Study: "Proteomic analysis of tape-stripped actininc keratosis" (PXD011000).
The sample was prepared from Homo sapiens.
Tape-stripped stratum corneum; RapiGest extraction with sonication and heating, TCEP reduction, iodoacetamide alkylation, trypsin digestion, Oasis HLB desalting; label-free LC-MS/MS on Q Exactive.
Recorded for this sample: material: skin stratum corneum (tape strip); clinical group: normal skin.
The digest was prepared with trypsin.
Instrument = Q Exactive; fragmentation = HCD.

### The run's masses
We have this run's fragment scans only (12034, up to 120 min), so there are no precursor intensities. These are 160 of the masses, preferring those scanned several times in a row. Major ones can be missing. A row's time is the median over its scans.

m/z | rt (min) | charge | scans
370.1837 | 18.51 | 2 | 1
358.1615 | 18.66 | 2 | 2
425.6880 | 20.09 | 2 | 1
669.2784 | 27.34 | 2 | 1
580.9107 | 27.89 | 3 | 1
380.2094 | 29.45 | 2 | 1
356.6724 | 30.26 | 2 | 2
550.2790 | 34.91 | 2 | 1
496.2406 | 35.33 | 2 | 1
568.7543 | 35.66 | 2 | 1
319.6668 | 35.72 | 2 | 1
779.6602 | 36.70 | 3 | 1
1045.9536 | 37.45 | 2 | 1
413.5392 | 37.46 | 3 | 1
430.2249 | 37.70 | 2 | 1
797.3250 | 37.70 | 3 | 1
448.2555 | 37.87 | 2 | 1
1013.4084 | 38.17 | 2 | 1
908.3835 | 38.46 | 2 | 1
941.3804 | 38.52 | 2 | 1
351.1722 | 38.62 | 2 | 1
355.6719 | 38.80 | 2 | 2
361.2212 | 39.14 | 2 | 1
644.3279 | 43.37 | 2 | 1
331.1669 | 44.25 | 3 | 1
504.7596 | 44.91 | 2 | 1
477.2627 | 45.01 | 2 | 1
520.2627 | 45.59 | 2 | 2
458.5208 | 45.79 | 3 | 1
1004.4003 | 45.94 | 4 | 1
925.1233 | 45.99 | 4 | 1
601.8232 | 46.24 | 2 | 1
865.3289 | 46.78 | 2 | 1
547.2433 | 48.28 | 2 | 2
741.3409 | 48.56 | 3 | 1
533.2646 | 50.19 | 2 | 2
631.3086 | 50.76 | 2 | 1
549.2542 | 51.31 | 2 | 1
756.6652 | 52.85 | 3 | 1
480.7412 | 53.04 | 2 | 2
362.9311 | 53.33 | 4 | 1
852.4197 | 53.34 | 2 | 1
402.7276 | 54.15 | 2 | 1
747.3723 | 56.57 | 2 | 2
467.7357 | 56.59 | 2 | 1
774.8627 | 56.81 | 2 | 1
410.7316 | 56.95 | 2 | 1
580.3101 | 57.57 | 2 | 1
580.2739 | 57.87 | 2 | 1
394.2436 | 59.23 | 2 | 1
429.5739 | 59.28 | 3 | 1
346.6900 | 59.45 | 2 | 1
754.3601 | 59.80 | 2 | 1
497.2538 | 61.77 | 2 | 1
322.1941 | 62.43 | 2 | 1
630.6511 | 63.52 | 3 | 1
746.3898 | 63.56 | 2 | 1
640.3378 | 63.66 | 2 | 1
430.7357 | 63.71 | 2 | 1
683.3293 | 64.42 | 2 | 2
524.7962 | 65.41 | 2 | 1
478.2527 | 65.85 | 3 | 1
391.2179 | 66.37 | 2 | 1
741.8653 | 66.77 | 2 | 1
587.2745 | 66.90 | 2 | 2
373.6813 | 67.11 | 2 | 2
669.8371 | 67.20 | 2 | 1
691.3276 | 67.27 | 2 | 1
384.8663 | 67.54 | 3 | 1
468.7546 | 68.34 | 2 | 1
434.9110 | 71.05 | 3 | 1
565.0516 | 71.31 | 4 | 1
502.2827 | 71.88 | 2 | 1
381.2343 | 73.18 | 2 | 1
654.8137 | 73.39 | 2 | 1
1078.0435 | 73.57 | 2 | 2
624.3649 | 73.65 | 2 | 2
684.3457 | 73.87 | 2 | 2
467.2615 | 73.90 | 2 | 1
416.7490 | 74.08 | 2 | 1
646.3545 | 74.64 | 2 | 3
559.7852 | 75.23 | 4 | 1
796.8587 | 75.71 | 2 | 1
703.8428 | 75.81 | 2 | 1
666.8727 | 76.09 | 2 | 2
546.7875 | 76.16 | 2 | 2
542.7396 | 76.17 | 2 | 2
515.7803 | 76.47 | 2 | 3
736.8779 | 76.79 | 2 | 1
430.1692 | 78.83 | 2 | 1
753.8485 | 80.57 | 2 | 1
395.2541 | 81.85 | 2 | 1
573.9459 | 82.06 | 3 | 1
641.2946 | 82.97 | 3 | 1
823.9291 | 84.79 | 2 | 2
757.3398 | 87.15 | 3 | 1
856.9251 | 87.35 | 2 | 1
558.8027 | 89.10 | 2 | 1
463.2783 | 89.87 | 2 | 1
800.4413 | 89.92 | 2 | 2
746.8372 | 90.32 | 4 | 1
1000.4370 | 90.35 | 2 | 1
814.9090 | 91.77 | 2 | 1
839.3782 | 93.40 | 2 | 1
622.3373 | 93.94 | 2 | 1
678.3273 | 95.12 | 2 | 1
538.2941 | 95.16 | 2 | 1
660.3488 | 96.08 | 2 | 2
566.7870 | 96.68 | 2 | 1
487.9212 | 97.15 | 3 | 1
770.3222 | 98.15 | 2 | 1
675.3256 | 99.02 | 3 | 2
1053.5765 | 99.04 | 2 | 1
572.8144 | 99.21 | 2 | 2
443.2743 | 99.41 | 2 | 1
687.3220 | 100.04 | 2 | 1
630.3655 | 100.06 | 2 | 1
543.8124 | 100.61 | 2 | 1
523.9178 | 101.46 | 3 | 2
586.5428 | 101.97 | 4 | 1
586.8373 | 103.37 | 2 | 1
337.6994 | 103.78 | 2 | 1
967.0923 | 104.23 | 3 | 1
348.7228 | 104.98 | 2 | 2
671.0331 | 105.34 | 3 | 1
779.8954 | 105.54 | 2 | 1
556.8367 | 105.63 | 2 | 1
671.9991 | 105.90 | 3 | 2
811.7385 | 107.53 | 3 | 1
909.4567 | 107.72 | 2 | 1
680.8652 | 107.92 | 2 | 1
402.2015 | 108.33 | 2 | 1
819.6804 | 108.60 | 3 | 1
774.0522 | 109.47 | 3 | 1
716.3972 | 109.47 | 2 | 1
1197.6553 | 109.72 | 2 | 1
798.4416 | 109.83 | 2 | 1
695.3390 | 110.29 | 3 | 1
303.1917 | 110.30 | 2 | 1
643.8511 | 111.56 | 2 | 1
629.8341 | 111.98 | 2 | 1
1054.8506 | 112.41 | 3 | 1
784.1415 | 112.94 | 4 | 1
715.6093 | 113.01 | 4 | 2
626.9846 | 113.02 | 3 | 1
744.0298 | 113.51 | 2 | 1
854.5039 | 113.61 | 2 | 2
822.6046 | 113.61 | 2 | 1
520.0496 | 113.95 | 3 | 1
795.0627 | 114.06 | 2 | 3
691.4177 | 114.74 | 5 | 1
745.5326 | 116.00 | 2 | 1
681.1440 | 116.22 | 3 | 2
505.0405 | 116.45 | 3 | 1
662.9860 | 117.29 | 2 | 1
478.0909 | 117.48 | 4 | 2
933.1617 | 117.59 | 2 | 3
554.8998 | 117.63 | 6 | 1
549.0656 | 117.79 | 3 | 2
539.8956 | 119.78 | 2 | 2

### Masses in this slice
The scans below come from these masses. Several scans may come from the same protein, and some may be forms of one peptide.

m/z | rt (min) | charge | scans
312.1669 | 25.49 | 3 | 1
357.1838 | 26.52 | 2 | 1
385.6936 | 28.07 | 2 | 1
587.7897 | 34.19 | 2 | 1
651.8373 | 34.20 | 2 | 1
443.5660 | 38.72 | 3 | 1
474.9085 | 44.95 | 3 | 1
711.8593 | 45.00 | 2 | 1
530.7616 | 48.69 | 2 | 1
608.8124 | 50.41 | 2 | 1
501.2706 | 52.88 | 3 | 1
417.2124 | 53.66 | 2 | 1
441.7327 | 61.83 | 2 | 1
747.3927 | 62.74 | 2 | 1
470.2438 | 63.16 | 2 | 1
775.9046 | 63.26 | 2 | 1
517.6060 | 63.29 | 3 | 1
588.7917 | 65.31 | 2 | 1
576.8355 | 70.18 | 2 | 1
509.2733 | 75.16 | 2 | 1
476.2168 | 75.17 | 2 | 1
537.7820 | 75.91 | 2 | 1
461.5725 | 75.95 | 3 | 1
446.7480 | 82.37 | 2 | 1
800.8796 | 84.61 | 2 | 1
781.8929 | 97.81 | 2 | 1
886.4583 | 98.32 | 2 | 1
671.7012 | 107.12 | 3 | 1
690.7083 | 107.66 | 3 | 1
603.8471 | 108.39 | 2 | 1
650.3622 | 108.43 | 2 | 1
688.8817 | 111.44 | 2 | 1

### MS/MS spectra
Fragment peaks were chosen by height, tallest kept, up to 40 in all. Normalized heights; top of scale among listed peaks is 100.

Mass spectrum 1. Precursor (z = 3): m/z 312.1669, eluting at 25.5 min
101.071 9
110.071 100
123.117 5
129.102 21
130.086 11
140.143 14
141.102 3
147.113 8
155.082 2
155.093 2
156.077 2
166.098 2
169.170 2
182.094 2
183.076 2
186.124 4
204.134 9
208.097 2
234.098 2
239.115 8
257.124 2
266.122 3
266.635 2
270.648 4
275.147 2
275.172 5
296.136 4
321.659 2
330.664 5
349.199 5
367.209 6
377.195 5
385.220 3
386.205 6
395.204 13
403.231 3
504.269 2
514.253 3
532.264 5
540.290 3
First choice: HTGVHQAGK 99%
Explained peaks:
- Imm-H, 110.071
- y1-H2O, 129.102
- b4, 395.204
- y1-NH3, 130.086
- Imm-Q, 101.071
- y2, 204.134
- y1, 147.113
- b2, 239.115
- y4-NH3, 386.205
- a4, 367.209
- y3, 275.172
- b4-H2O, 377.195
- b6²⁺, 330.664
- b5, 532.264
- y5²⁺, 270.648
- y2-H2O, 186.124
- b3, 296.136
- y4-H2O, 385.220
- y5, 540.290
- y4, 403.231
- b5-H2O, 514.253
- b6-H2O²⁺, 321.659
- internal-QAG, 257.124
- a5, 504.269
- b5²⁺, 266.635

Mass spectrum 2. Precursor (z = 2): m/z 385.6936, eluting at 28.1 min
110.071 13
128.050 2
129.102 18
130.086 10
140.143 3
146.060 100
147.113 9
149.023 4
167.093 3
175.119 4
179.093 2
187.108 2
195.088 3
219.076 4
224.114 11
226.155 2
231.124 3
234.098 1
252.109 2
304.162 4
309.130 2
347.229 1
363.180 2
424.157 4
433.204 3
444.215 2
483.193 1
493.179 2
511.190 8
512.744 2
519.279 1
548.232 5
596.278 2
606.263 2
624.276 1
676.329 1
First choice: [+57.0215]-HGGSDIK 55%; H[+57.0215]GGSDIK 30%; [+57.0215]-HGGDSIK 5%
Explained peaks for the first candidate:
- y1-H2O, 129.102
- Imm-H, 110.071
- a2, 224.114
- y1-NH3, 130.086
- y1, 147.113
- b5, 511.190
- b1, 195.088
- a1, 167.093
- a6, 596.278
- b5-H2O, 493.179
- b6-H2O, 606.263
- b2, 252.109
- b3, 309.130
- b6, 624.276
- a5, 483.193
- b2-H2O, 234.098
- y5, 519.279

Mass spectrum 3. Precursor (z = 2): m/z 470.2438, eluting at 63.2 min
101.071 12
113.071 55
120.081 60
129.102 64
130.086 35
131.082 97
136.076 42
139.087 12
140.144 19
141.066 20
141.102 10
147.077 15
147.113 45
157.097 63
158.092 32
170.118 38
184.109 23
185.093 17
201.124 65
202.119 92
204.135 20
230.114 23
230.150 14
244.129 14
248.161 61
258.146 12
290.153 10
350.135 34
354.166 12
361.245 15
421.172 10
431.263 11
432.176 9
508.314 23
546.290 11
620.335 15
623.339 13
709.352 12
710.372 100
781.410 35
First choice: [+57.0215]-TASDFITK 85%
Explained peaks:
- y6, 710.372
- a1, 131.082
- a2, 202.119
- y1-H2O, 129.102
- y2, 248.161
- Imm-F, 120.081
- y1, 147.113
- y1-NH3, 130.086
- y7, 781.410
- internal-SDF, 350.135
- y4, 508.314
- b2, 230.114
- y3, 361.245
- y2-H2O, 230.150
- y5, 623.339
- internal-ASDF, 421.172
- b4, 432.176

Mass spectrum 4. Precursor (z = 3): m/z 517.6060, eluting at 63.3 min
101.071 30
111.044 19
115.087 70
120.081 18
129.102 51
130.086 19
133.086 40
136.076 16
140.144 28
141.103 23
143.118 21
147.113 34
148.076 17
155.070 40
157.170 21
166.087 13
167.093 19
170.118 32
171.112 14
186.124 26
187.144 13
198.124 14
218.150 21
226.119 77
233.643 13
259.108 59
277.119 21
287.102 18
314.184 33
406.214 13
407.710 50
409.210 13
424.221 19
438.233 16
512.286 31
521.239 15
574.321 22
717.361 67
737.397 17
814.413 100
First choice: [+57.0215]-KQPTPQPPVDC[+57.0215]VK 75%; K[+57.0215]QPTPQPPVDC[+57.0215]VK 10%
Positional isomers that this scan does not fully resolve.
Explained peaks for the first candidate:
- y7, 814.413
- y6, 717.361
- y1-H2O, 129.102
- y7²⁺, 407.710
- y1, 147.113
- b2, 314.184
- b4, 512.286
- Imm-Q, 101.071
- b1, 186.124
- internal-QPTP, 424.221
- y1-NH3, 130.086
- b6, 737.397
- y4, 521.239
- y3, 406.214
- b7-NH3²⁺, 409.210

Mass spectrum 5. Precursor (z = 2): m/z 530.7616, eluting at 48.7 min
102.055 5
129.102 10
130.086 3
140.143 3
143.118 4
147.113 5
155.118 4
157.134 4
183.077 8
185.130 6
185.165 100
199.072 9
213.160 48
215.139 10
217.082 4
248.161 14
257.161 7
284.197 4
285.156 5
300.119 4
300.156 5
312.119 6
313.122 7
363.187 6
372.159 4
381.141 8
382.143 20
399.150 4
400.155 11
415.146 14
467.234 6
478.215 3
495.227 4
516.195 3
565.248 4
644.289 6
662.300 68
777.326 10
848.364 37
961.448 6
First choice: VLADPSDDTK 99%
Explained peaks:
- a2, 185.165
- y6, 662.300
- b2, 213.160
- y8, 848.364
- y2, 248.161
- internal-DPSD, 415.146
- y7, 777.326
- y1-H2O, 129.102
- internal-DT-H2O, 199.072
- y3, 363.187
- y9, 961.448
- y6-H2O, 644.289
- internal-LA, 185.130
- y1, 147.113
- internal-LAD, 300.156
- b3, 284.197
- internal-LA-CO, 157.134
- y5, 565.248
- internal-DPS, 300.119
- internal-DT, 217.082
- y1-NH3, 130.086
- internal-PSDDT, 516.195
- y4, 478.215

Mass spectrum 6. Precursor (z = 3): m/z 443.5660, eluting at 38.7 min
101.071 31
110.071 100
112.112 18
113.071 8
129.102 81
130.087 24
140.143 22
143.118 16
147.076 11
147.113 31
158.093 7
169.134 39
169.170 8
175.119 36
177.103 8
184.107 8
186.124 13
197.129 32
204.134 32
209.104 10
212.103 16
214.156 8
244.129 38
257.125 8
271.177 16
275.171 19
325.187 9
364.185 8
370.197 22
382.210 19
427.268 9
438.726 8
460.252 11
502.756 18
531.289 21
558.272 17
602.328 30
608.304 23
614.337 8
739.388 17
First choice: [+26.0157]-LGQGAHHAAGQAGK 80%
Explained peaks:
- Imm-H, 110.071
- y1-H2O, 129.102
- a2, 169.134
- b2, 197.129
- y2, 204.134
- Imm-Q, 101.071
- y1, 147.113
- y7, 602.328
- y1-NH3, 130.087
- y8²⁺, 370.197
- y6, 531.289
- b4, 382.210
- y3, 275.171
- a1, 112.112
- y11²⁺, 502.756
- y12-NH3²⁺, 558.272
- y8, 739.388
- y2-H2O, 186.124
- y5, 460.252
- internal-AH, 209.104
- b3, 325.187
- b7²⁺, 364.185
- y9²⁺, 438.726
- internal-QGA, 257.125

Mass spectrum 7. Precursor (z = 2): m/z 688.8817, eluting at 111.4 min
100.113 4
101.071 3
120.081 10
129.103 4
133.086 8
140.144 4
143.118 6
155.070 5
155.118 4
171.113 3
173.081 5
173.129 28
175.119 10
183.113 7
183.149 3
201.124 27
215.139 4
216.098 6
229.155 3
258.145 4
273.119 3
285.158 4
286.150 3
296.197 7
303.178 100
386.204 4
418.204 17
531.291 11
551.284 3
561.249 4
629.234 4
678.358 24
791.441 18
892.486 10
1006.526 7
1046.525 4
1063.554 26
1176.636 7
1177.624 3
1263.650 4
First choice: LSIGNTLFIDQR 99%
Explained peaks:
- y2, 303.178
- a2, 173.129
- b2, 201.124
- y9, 1063.554
- y5, 678.358
- y6, 791.441
- y3, 418.204
- y4, 531.291
- y1, 175.119
- Imm-F, 120.081
- y7, 892.486
- b3-H2O, 296.197
- y8, 1006.526
- b2-H2O, 183.113
- y10, 1176.636
- internal-IG-CO, 143.118
- internal-NT, 216.098
- internal-IGNT, 386.204
- y9-NH3, 1046.525
- internal-SIG, 258.145
- internal-IGN, 285.158
- internal-TL, 215.139
- y2-NH3, 286.150
- internal-IG, 171.113
- Imm-Q, 101.071
- internal-GNT, 273.119

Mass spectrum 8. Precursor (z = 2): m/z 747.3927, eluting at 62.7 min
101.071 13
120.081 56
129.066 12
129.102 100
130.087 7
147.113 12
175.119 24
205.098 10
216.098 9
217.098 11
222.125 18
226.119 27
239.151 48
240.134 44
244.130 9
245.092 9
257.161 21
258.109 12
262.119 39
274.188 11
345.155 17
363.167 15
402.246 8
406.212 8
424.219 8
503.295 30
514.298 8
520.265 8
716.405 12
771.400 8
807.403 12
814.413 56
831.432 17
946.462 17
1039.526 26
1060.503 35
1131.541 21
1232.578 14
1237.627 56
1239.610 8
First choice: KQPTPQPPVDC[+57.0215]VK 90%
Explained peaks:
- y1-H2O, 129.102
- y11, 1237.627
- y7, 814.413
- b2-H2O, 239.151
- b2-NH3, 240.134
- y9, 1039.526
- b2, 257.161
- Imm-Q, 101.071
- y1, 147.113
- internal-QPTP, 424.219
- y9²⁺, 520.265
- y3, 406.212
- y1-NH3, 130.087

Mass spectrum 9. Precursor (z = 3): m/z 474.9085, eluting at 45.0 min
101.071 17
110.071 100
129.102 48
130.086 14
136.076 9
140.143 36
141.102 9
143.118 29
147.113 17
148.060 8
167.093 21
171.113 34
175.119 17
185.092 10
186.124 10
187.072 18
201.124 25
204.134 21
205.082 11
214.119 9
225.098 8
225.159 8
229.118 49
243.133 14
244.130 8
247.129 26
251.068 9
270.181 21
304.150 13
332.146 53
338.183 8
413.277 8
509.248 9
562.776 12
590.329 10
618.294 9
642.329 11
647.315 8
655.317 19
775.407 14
First choice: LGQGVNH[+57.0215]AADQAGK 35%
Explained peaks:
- Imm-H, 110.071
- y1-H2O, 129.102
- b2, 171.113
- a2, 143.118
- y2, 204.134
- y13²⁺, 655.317
- y1, 147.113
- Imm-Q, 101.071
- y1-NH3, 130.086
- y11²⁺, 562.776
- y2-H2O, 186.124
- y12-NH3²⁺, 618.294
- b4-H2O, 338.183

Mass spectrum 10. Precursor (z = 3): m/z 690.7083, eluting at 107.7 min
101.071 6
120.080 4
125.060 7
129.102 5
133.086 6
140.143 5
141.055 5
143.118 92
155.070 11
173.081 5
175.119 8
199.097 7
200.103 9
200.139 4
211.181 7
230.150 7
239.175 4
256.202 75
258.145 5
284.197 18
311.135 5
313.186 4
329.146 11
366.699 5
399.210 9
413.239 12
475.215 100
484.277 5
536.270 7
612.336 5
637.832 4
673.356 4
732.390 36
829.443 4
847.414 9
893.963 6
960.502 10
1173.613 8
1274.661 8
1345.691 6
First choice: [+57.0215]-LLEAQIATGGVIDPVHSHR 70%
Explained peaks:
- a1, 143.118
- a2, 256.202
- y6, 732.390
- b2, 284.197
- b3, 413.239
- internal-EAQ, 329.146
- y8, 960.502
- internal-AQ, 200.103
- y7, 847.414
- y3, 399.210
- y1, 175.119
- y11, 1173.613
- y12, 1274.661
- y4, 536.270
- y13, 1345.691
- y17²⁺, 893.963
- Imm-Q, 101.071
- internal-EAQ-H2O, 311.135
- b5, 612.336
- b4, 484.277
- y6²⁺, 366.699
- y16²⁺, 829.443
- internal-AQI, 313.186
- y13²⁺, 673.356
- y12²⁺, 637.832

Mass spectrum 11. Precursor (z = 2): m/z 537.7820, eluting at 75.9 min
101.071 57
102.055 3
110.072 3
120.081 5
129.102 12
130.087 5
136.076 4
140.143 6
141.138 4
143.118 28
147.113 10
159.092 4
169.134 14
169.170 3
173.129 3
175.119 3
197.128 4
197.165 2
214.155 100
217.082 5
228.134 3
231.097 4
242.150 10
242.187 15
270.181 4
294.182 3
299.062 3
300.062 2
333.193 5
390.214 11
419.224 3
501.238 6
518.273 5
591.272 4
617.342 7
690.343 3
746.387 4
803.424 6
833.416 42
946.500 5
First choice: [+57.0215]-ALSEVQGWK 85%
Explained peaks:
- a2, 214.155
- a1, 101.071
- y7, 833.416
- y1-H2O, 129.102
- y3, 390.214
- b2, 242.150
- y1, 147.113
- y5, 617.342
- internal-SE, 217.082
- y8, 946.500
- y4, 518.273
- y1-NH3, 130.087
- y2, 333.193
- y6, 746.387
- Imm-W, 159.092
- Imm-E, 102.055
- internal-VQ, 228.134

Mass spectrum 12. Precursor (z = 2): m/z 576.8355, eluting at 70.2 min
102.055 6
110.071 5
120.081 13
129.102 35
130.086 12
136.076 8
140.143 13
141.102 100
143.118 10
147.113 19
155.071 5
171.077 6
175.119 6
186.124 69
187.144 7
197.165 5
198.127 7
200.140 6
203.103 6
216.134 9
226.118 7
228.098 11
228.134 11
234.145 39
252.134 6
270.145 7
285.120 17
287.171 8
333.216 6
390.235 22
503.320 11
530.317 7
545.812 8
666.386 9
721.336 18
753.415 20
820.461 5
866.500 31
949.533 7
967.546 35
First choice: [+57.0215]-KTLSYIGVSK 90%
Explained peaks:
- b1, 186.124
- y2, 234.145
- y9, 967.546
- y1-H2O, 129.102
- y8, 866.500
- y4, 390.235
- y7, 753.415
- y1, 147.113
- y1-NH3, 130.086
- y5, 503.320
- y2-H2O, 216.134
- y6, 666.386
- Imm-Y, 136.076
- b2, 287.171
- b2-NH3, 270.145
- y9-H2O, 949.533
- y3, 333.216
- b7, 820.461

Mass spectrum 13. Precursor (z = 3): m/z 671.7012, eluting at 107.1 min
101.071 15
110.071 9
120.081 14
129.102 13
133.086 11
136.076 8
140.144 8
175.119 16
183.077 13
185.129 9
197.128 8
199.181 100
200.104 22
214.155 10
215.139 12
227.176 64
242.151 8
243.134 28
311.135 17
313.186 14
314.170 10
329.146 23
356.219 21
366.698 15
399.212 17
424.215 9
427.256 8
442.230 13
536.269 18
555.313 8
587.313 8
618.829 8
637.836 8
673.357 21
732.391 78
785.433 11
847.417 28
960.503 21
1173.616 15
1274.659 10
First choice: LLEAQIATGGVIDPVHSHR 99%
Explained peaks:
- a2, 199.181
- y6, 732.391
- b2, 227.176
- y7, 847.417
- internal-LE, 243.134
- internal-EAQ, 329.146
- internal-AQ, 200.104
- b3, 356.219
- y13²⁺, 673.357
- y8, 960.503
- y4, 536.269
- y3, 399.212
- internal-EAQ-H2O, 311.135
- y1, 175.119
- Imm-Q, 101.071
- y11, 1173.616
- y6²⁺, 366.698
- internal-AQI, 313.186
- internal-LEAQ, 442.230
- internal-LE-CO, 215.139
- y12, 1274.659
- internal-LEA, 314.170
- internal-QI-CO, 214.155
- y7²⁺, 424.215
- internal-IA, 185.129
- Imm-H, 110.071
- y11²⁺, 587.313
- b4, 427.256
- internal-PV, 197.128
- y12²⁺, 637.836
- b5, 555.313
- internal-QI, 242.151

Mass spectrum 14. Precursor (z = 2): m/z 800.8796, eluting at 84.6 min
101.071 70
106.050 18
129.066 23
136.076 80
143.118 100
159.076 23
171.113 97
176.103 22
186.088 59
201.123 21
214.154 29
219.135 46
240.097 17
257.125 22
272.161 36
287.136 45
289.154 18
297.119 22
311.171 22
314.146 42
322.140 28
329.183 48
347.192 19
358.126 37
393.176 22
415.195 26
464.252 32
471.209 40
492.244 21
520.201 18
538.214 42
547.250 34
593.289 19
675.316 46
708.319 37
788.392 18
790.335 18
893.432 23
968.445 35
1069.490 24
First choice: AVTGYTDPYTGQQIS 99%
Explained peaks:
- a2, 143.118
- b2, 171.113
- Imm-Y, 136.076
- Imm-Q, 101.071
- internal-GQ, 186.088
- b4, 329.183
- y2, 219.135
- internal-TGQ, 287.136
- internal-GQQ, 314.146
- b7, 708.319
- b3, 272.161
- b9, 968.445
- internal-PYTGQ, 547.250
- a5, 464.252
- internal-TGY, 322.140
- internal-TGQQ, 415.195
- b10, 1069.490
- internal-TG, 159.076
- y8, 893.432
- internal-QQ, 257.125
- b4-H2O, 311.171
- y2-H2O, 201.123
- b5, 492.244
- y3, 347.192
- b6, 593.289
- y1, 106.050

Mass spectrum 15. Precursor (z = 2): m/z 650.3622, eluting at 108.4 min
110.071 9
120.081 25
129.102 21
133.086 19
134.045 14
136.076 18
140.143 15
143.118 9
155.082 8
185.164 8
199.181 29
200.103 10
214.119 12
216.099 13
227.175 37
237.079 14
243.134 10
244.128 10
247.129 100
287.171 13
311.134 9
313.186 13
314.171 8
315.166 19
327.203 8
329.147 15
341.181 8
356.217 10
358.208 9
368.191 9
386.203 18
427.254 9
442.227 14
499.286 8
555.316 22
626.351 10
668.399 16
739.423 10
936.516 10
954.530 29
Relative to scan 13, this peptide measures about 713.37 Da lighter. Recurring here: that scan's b2, b3, b4 and b5. Moved by the same mass: scan 13's y7 to 134.045 (y1 here), y8 to 247.129 (y2 here).
First choice: LLEAQIATGGVID 99%
Explained peaks:
- y2, 247.129
- b2, 227.175
- b10, 954.530
- a2, 199.181
- b5, 555.316
- internal-TGGV, 315.166
- b6, 668.399
- internal-EAQ, 329.147
- y1, 134.045
- y5-H2O, 442.227
- internal-AQI, 313.186
- internal-TGG, 216.099
- internal-GGV, 214.119
- b10-H2O, 936.516
- internal-LE, 243.134
- internal-AQ, 200.103
- b3, 356.217
- internal-EAQ-H2O, 311.134
- b4, 427.254
- internal-LEA, 314.171
- internal-GGVI, 327.203

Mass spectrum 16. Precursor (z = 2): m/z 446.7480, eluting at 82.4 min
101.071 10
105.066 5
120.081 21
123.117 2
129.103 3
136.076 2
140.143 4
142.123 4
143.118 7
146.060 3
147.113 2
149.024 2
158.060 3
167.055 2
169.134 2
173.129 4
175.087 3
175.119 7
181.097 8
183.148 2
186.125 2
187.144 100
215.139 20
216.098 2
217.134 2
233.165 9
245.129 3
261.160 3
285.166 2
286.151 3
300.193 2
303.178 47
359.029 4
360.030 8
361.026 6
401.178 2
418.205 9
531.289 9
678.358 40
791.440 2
Relative to scan 7, this peptide measures about 484.27 Da lighter. Recurring here: that scan's y1, y2, y3, y4, y5 and y6.
First choice: TLFIDQR 99%
Explained peaks:
- a2, 187.144
- y2, 303.178
- y5, 678.358
- Imm-F, 120.081
- b2, 215.139
- Imm-Q, 101.071
- y4, 531.289
- internal-LF-CO, 233.165
- y3, 418.205
- y1, 175.119
- y2-NH3, 286.151
- internal-LF, 261.160
- y2-H2O, 285.166
- y3-NH3, 401.178
- y6, 791.440

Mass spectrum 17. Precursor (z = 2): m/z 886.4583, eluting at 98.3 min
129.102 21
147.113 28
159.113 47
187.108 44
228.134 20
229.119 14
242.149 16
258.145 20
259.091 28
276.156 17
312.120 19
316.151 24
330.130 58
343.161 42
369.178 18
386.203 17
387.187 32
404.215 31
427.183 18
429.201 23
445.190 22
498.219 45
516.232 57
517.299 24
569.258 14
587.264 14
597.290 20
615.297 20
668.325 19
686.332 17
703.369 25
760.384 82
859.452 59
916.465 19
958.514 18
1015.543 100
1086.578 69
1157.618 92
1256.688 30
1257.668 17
First choice: SVEEAVAAGVVGGEIQEK 99%
Explained peaks:
- y10, 1015.543
- y12, 1157.618
- y7, 760.384
- y11, 1086.578
- y8, 859.452
- internal-EEA, 330.130
- b5, 516.232
- a2, 159.113
- b5-H2O, 498.219
- b2, 187.108
- internal-VGGE, 343.161
- y3-NH3, 387.187
- y3, 404.215
- y13, 1256.688
- internal-EE, 259.091
- y1, 147.113
- y6, 703.369
- b3, 316.151
- y4, 517.299
- internal-VEEA, 429.201
- b4, 445.190
- y1-H2O, 129.102
- y2-H2O, 258.145
- b6-H2O, 597.290
- internal-AGV, 228.134
- b6, 615.297
- b7-H2O, 668.325
- internal-EEA-H2O, 312.120
- b4-H2O, 427.183
- y9, 958.514
- b7, 686.332
- y3-H2O, 386.203
- y2, 276.156
- internal-IQ, 242.149
- internal-VE, 229.119

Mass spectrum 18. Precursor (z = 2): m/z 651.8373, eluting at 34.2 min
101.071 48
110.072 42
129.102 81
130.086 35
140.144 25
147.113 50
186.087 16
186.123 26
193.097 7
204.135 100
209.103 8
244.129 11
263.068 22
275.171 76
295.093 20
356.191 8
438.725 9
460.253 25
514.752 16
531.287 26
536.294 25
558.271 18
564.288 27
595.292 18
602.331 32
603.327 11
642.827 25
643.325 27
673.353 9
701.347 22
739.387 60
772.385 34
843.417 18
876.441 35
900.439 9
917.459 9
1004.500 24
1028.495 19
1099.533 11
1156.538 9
First choice: LGQGAHHAAGQAGK 99%
Explained peaks:
- y2, 204.135
- y1-H2O, 129.102
- y3, 275.171
- y8, 739.387
- y1, 147.113
- Imm-Q, 101.071
- Imm-H, 110.072
- y1-NH3, 130.086
- y9, 876.441
- b8, 772.385
- y7, 602.331
- precursor-NH3²⁺, 643.325
- b6, 564.288
- y2-H2O, 186.123
- y6, 531.287
- a6, 536.294
- precursor-H2O²⁺, 642.827
- y5, 460.253
- y11, 1004.500
- b7, 701.347
- b11, 1028.495
- y13²⁺, 595.292
- b9, 843.417
- y12-NH3²⁺, 558.271
- b11²⁺, 514.752
- internal-GQ, 186.087
- b12, 1099.533
- b10, 900.439
- a7, 673.353
- b13, 1156.538
- y9²⁺, 438.725
- internal-AH, 209.103
- b4, 356.191

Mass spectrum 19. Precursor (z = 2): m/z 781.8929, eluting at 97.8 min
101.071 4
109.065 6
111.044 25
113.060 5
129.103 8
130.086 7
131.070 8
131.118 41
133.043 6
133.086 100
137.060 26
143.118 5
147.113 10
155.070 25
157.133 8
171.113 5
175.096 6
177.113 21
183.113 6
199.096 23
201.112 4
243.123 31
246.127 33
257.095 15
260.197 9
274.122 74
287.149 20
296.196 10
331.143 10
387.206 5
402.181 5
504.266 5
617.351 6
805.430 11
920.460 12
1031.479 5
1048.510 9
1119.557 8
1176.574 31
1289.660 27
First choice: LC[+57.0215]LGAQDSTLDEIK 99%
Explained peaks:
- b2, 274.122
- a2, 246.127
- y11, 1176.574
- y12, 1289.660
- y8, 920.460
- y7, 805.430
- y1, 147.113
- internal-C[+57.0215]LG, 331.143
- y9, 1048.510
- y2, 260.197
- y1-H2O, 129.103
- y10, 1119.557
- y1-NH3, 130.086
- Imm-C(cam), 133.043
- y5, 617.351
- y4, 504.266
- b3, 387.206
- internal-C[+57.0215]LGA, 402.181
- Imm-Q, 101.071

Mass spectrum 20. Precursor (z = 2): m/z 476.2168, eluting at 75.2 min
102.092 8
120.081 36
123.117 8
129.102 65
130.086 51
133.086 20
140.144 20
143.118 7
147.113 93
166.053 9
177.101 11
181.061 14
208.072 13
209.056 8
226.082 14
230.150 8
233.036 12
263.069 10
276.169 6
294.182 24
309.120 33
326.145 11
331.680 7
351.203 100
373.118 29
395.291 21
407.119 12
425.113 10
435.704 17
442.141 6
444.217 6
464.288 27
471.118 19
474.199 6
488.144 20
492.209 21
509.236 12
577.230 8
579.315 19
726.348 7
First choice: [-17.0265]-QNM[+15.9949]DLGFK 99%
Explained peaks:
- y3, 351.203
- y1, 147.113
- y1-H2O, 129.102
- y1-NH3, 130.086
- Imm-F, 120.081
- b3-CH4SO, 309.120
- b3, 373.118
- y4, 464.288
- y2, 294.182
- b4, 488.144
- b4-NH3, 471.118
- y5, 579.315
- b2, 226.082
- b2-H2O, 208.072
- internal-M[+15.9949]D, 263.069
- b2-NH3, 209.056
- y6, 726.348
- precursor-CH4SO²⁺, 444.217
- y2-H2O, 276.169

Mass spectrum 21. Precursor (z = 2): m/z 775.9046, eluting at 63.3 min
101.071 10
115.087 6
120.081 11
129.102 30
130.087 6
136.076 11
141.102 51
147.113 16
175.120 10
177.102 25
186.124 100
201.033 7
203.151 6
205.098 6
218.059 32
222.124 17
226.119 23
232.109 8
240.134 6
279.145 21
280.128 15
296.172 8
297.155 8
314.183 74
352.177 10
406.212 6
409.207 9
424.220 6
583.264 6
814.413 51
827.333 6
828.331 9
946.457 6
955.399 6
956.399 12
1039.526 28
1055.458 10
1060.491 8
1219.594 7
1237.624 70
Against scan 8, this peptide measures about 57.02 Da heavier. Shared peaks include scan 8's y1, y3, y7, y9 and y11. Shifted by that mass: scan 8's b2 to 314.183.
First choice: [+57.0215]-KQPTPQPPVDC[+57.0215]VK 70%; K[+57.0215]QPTPQPPVDC[+57.0215]VK 20%
Positional isomers that this scan does not fully resolve.
Explained peaks for the first candidate:
- b1, 186.124
- b2, 314.183
- y11, 1237.624
- y7, 814.413
- y1-H2O, 129.102
- y9, 1039.526
- internal-QP, 226.119
- y1, 147.113
- Imm-Q, 101.071
- internal-PPVD, 409.207
- b2-H2O, 296.172
- b2-NH3, 297.155
- y3, 406.212
- internal-QPTP, 424.220
- y1-NH3, 130.087

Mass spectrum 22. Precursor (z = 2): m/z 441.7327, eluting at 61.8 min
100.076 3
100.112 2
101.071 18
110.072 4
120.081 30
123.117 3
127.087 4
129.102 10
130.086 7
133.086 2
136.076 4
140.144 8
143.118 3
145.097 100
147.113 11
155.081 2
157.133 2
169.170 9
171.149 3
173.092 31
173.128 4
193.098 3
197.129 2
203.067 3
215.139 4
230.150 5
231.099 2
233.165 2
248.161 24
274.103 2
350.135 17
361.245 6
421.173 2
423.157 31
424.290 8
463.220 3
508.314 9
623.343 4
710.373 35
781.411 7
Against scan 3, this peptide measures about 57.02 Da lighter. The peaks in common include that scan's y1, y2, y3, y4, y5, y6 and y7. Shifted by that mass: scan 3's b2 to 173.092.
First choice: TASDFITK 99%
Explained peaks:
- a2, 145.097
- y6, 710.373
- b2, 173.092
- Imm-F, 120.081
- y2, 248.161
- internal-SDF, 350.135
- y1, 147.113
- y1-H2O, 129.102
- y4, 508.314
- y7, 781.411
- y1-NH3, 130.086
- y3, 361.245
- y2-H2O, 230.150
- internal-IT, 215.139
- y5, 623.343
- internal-SD, 203.067
- internal-SDFI, 463.220
- internal-ASDF, 421.173
- internal-IT-H2O, 197.129
- b2-H2O, 155.081
- internal-ASD, 274.103

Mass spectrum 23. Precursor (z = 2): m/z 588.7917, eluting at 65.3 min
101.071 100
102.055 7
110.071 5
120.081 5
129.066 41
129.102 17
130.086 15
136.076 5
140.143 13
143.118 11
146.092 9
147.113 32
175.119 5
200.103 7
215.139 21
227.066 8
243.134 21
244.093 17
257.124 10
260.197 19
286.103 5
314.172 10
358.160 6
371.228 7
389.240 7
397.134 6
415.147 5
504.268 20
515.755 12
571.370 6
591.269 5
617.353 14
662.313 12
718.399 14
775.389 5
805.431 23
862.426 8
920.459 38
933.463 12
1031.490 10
Relative to scan 19, this peptide measures about 386.20 Da lighter. Recurring here: scan 19's y1, y2, y4, y5, y7 and y8.
First choice: GAQDSTLDEIK 99%
Explained peaks:
- a2, 101.071
- b2, 129.066
- y8, 920.459
- y1, 147.113
- y7, 805.431
- internal-TL, 215.139
- internal-EI, 243.134
- y4, 504.268
- y2, 260.197
- y1-H2O, 129.102
- internal-QD, 244.093
- y1-NH3, 130.086
- y5, 617.353
- y6, 718.399
- y9-H2O²⁺, 515.755
- y9-NH3, 1031.490
- b3, 257.124
- internal-AQ, 200.103
- y3, 389.240
- y3-H2O, 371.228
- Imm-E, 102.055
- internal-LDE, 358.160

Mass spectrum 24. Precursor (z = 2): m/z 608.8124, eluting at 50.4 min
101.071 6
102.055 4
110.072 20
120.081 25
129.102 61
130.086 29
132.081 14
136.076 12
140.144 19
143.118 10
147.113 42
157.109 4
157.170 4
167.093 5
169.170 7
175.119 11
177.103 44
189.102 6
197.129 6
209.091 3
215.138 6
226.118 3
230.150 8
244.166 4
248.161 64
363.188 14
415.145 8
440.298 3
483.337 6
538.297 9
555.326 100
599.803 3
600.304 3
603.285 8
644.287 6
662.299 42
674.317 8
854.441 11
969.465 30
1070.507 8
Compared with scan 5, this peptide measures about 156.10 Da heavier. Recurring here: that scan's y1, y2, y3 and y6. Shifted by that mass: that scan's b3 to 440.298 (b4 here).
First choice: RVLADPSDDTK 99%
Explained peaks:
- b5, 555.326
- y2, 248.161
- y1-H2O, 129.102
- y6, 662.299
- y1, 147.113
- b9, 969.465
- y1-NH3, 130.086
- y3, 363.188
- b8, 854.441
- b5-NH3, 538.297
- internal-DPSD, 415.145
- y2-H2O, 230.150
- b10, 1070.507
- y6-H2O, 644.287
- b4, 440.298
- precursor-NH3²⁺, 600.304
- precursor-H2O²⁺, 599.803

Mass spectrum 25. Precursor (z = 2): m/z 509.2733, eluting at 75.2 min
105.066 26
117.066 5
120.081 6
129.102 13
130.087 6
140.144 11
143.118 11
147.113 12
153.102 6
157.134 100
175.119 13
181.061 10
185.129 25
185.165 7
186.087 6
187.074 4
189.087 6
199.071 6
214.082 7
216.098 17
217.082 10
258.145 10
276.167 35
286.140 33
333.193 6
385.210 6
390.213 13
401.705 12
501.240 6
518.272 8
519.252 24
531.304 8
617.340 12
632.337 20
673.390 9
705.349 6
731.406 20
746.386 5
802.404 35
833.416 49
Relative to scan 11, the neutral mass is about 57.02 Da lighter. Shared peaks include that scan's y1, y2, y3, y4, y5, y6 and y7. Moved by the same mass: scan 11's b2 to 185.129.
First choice: ALSEVQGWK 99%
Explained peaks:
- a2, 157.134
- y7, 833.416
- b2, 185.129
- y1-H2O, 129.102
- y3, 390.213
- y1, 147.113
- y5, 617.340
- y4, 518.272
- y1-NH3, 130.087
- y2, 333.193
- y6, 746.386

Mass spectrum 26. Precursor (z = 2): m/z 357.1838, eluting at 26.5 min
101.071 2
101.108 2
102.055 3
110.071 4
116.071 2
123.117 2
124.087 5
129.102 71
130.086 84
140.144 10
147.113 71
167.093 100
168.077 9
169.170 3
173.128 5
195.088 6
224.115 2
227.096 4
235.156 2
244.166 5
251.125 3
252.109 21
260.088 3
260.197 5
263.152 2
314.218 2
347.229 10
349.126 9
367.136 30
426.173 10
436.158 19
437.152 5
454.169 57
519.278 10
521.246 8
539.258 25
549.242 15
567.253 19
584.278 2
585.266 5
First choice: HGGSDIK 70%; HGGDSIK 20%
Two adjacent residues could be the other way round.
Explained peaks for the first candidate:
- a2, 167.093
- y1-NH3, 130.086
- y1-H2O, 129.102
- y1, 147.113
- b5, 454.169
- a6, 539.258
- b3, 252.109
- b5-H2O, 436.158
- b6, 567.253
- b6-H2O, 549.242
- a5, 426.173
- y5, 519.278
- b2, 195.088
- y2, 260.197
- Imm-H, 110.071
- internal-GSD, 260.088
- a3, 224.115
- Imm-K, 101.108

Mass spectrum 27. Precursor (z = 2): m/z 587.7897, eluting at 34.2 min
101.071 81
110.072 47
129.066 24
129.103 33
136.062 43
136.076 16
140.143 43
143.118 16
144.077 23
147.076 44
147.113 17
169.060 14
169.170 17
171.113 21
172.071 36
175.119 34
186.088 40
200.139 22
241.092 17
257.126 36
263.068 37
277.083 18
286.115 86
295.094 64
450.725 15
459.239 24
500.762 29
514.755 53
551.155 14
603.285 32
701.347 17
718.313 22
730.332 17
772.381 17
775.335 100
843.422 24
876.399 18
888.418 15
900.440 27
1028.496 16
Relative to scan 18, this peptide measures about 128.10 Da lighter. The peaks in common include scan 18's b7, b8, b9, b10, b11 and b11²⁺. Shifted by that mass: scan 18's y3 to 147.076 (y2 here), y11 to 876.399 (y10 here).
First choice: LGQGAHHAAGQAG 99%
Explained peaks:
- Imm-Q, 101.071
- b11²⁺, 514.755
- Imm-H, 110.072
- y2, 147.076
- y3-H2O, 257.126
- b10, 900.440
- y2-H2O, 129.066
- b9, 843.422
- b2, 171.113
- y10, 876.399
- b7, 701.347
- b8, 772.381
- a2, 143.118
- b11, 1028.496
- b10²⁺, 450.725

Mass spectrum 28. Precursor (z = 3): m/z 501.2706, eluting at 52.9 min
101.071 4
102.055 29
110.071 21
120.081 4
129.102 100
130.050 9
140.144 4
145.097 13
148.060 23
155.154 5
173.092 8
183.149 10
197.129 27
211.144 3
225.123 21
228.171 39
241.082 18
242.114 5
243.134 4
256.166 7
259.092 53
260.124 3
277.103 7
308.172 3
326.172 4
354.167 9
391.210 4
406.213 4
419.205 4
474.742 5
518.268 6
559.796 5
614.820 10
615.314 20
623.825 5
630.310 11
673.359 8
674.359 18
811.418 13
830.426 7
First choice: [+57.0215]-VVQGLHHGVSQAGR 80%
Explained peaks:
- a1, 129.102
- a2, 228.171
- Imm-H, 110.071
- y12-NH3²⁺, 615.314
- y7, 674.359
- y8, 811.418
- y12-H2O²⁺, 614.820
- y13²⁺, 673.359
- b2, 256.166
- y5, 518.268
- y11²⁺, 559.796
- y9²⁺, 474.742
- y12²⁺, 623.825
- Imm-Q, 101.071
- y8²⁺, 406.213
- internal-GLH, 308.172

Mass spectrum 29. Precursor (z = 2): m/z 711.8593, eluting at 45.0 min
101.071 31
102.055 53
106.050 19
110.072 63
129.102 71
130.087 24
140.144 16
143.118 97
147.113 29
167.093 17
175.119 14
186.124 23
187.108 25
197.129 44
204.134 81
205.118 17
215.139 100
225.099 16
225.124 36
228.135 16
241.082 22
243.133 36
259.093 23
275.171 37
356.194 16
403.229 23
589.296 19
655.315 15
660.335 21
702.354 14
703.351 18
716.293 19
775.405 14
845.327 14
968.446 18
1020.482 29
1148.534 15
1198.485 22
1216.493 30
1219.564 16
First choice: LGQGVNH[+57.0215]AADQAGK 65%
Explained peaks:
- a2, 143.118
- y2, 204.134
- y1-H2O, 129.102
- Imm-H, 110.072
- y3, 275.171
- Imm-Q, 101.071
- b10, 1020.482
- y1, 147.113
- y2-NH3, 187.108
- y1-NH3, 130.087
- y2-H2O, 186.124
- y4, 403.229
- y7, 660.335
- y6, 589.296
- y9, 968.446
- precursor-NH3²⁺, 703.351
- b12, 1219.564
- b4, 356.194
- b11, 1148.534
- y13²⁺, 655.315

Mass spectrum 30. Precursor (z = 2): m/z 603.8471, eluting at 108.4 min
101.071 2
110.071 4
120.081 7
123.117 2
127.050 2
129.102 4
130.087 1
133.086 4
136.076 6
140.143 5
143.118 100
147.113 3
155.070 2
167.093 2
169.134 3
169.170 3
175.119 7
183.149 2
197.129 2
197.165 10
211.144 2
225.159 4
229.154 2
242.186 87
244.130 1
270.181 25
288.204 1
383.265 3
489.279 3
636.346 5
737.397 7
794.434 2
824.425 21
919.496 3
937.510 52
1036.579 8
First choice: [+57.0215]-LVLSTFSNIR 85%
Explained peaks:
- a1, 143.118
- a2, 242.186
- y8, 937.510
- b2, 270.181
- y7, 824.425
- y9, 1036.579
- Imm-F, 120.081
- y6, 737.397
- y1, 175.119
- y5, 636.346
- y4, 489.279
- b3, 383.265
- b8, 919.496
- y2, 288.204

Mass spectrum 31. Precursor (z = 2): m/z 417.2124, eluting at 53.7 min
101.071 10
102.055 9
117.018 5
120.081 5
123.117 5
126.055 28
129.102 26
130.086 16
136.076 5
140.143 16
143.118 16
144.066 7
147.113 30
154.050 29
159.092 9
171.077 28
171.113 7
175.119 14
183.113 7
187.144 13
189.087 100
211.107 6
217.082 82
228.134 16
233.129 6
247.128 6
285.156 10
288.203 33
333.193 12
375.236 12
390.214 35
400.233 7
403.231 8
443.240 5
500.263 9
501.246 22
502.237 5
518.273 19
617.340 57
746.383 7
Against scan 25, the neutral mass is about 184.12 Da lighter. The peaks in common include that scan's y1, y2, y3, y4, y5 and y6.
First choice: SEVQGWK 99%
Explained peaks:
- a2, 189.087
- b2, 217.082
- y5, 617.340
- y3, 390.214
- y1, 147.113
- y1-H2O, 129.102
- y4-NH3, 501.246
- y4, 518.273
- internal-VQ, 228.134
- y1-NH3, 130.086
- y2, 333.193
- Imm-Q, 101.071
- internal-VQG, 285.156
- y4-H2O, 500.263
- Imm-E, 102.055
- Imm-W, 159.092
- y6, 746.383

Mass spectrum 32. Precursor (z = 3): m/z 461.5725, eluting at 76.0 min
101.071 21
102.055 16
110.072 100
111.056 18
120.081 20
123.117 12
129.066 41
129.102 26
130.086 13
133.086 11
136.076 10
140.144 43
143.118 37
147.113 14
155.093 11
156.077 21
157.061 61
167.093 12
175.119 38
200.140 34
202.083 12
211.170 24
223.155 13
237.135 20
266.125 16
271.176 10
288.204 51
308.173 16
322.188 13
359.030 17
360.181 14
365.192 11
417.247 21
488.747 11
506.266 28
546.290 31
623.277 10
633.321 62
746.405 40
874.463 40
First choice: [+57.0215]-GSAVHQLSEELR 70%
Explained peaks:
- Imm-H, 110.072
- y5, 633.321
- y2, 288.204
- y6, 746.405
- y7, 874.463
- y1, 175.119
- y4, 546.290
- y8²⁺, 506.266
- Imm-Q, 101.071
- y3, 417.247
- internal-VH, 237.135
- Imm-E, 102.055
- internal-HQ, 266.125
- internal-AVH, 308.173
- b2, 202.083
- y6-NH3²⁺, 365.192
- y2-NH3, 271.176

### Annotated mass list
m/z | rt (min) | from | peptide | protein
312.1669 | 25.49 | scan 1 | HTGVHQAGK | SBSN
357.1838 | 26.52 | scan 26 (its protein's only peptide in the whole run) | HGGSDIK (uncertain) | DOCK10, if the peptide is right (rests on one peptide)
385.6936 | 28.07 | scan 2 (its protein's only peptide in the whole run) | [+57.0215]-HGGSDIK (site uncertain) | DOCK10 (rests on one peptide)
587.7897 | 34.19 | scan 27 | LGQGAHHAAGQAG | SBSN
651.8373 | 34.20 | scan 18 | LGQGAHHAAGQAGK | SBSN
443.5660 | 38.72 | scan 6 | [+26.0157]-LGQGAHHAAGQAGK (uncertain) | SBSN, if the peptide is right
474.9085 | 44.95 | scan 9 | LGQGVNH[+57.0215]AADQAGK (only a guess) | SBSN, if the peptide is right
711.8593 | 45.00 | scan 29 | LGQGVNH[+57.0215]AADQAGK (uncertain) | SBSN, if the peptide is right
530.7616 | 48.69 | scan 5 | VLADPSDDTK | EPPK1 (or a close relative)
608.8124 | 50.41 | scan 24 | RVLADPSDDTK | EPPK1 (or a close relative)
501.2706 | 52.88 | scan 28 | [+57.0215]-VVQGLHHGVSQAGR (uncertain) | SBSN, if the peptide is right
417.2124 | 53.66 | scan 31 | SEVQGWK | SERPINA12
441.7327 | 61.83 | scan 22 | TASDFITK | GSN
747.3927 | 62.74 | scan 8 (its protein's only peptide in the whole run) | KQPTPQPPVDC[+57.0215]VK | LORICRIN (rests on one peptide)
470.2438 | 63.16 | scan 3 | [+57.0215]-TASDFITK | GSN
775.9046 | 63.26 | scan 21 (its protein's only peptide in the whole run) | [+57.0215]-KQPTPQPPVDC[+57.0215]VK (site uncertain) | LORICRIN (rests on one peptide)
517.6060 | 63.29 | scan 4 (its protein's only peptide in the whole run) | [+57.0215]-KQPTPQPPVDC[+57.0215]VK (site uncertain) | LORICRIN (rests on one peptide)
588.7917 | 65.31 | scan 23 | GAQDSTLDEIK | SERPINA12
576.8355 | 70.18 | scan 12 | [+57.0215]-KTLSYIGVSK | SERPINA12
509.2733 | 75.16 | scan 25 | ALSEVQGWK | SERPINA12
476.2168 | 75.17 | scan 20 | [-17.0265]-QNM[+15.9949]DLGFK | SERPINA12
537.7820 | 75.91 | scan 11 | [+57.0215]-ALSEVQGWK | SERPINA12
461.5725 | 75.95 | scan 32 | [+57.0215]-GSAVHQLSEELR (uncertain) | EPPK1, if the peptide is right
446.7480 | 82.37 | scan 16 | TLFIDQR | SERPINA12
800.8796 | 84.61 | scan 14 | AVTGYTDPYTGQQIS | EPPK1
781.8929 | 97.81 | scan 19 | LC[+57.0215]LGAQDSTLDEIK | SERPINA12
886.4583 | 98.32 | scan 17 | SVEEAVAAGVVGGEIQEK | EPPK1
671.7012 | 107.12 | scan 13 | LLEAQIATGGVIDPVHSHR | EPPK1 (or a close relative)
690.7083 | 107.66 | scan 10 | [+57.0215]-LLEAQIATGGVIDPVHSHR (uncertain) | EPPK1 (or a close relative), if the peptide is right
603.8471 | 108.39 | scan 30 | [+57.0215]-LVLSTFSNIR | POF1B
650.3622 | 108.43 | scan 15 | LLEAQIATGGVID | EPPK1 (or a close relative)
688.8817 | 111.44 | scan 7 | LSIGNTLFIDQR | SERPINA12

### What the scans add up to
- Scans 1, 18 and 27: 3 peptides of Suprabasin (SBSN, Q6UWP8). These scans cover residues 481-489 and 512-525 of its 590 residues. Scans 6, 9, 28 and 29 may belong here too.
- Scans 5, 13, 14, 15, 17 and 24: 6 peptides of Epiplakin (EPPK1, P58107). These scans cover residues 687-701, 719-737, 2282-2299 and 2374-2384 of its 5088 residues. 4 of the peptides could also come from a close relative. Scans 10 and 32 may belong here too.
- Scans 7, 11, 12, 16, 19, 20, 23, 25 and 31: 8 peptides of Serpin A12 (SERPINA12, Q8IW75). These scans cover residues 32-40, 51-58, 86-99, 132-143 and 321-330 of its 414 residues.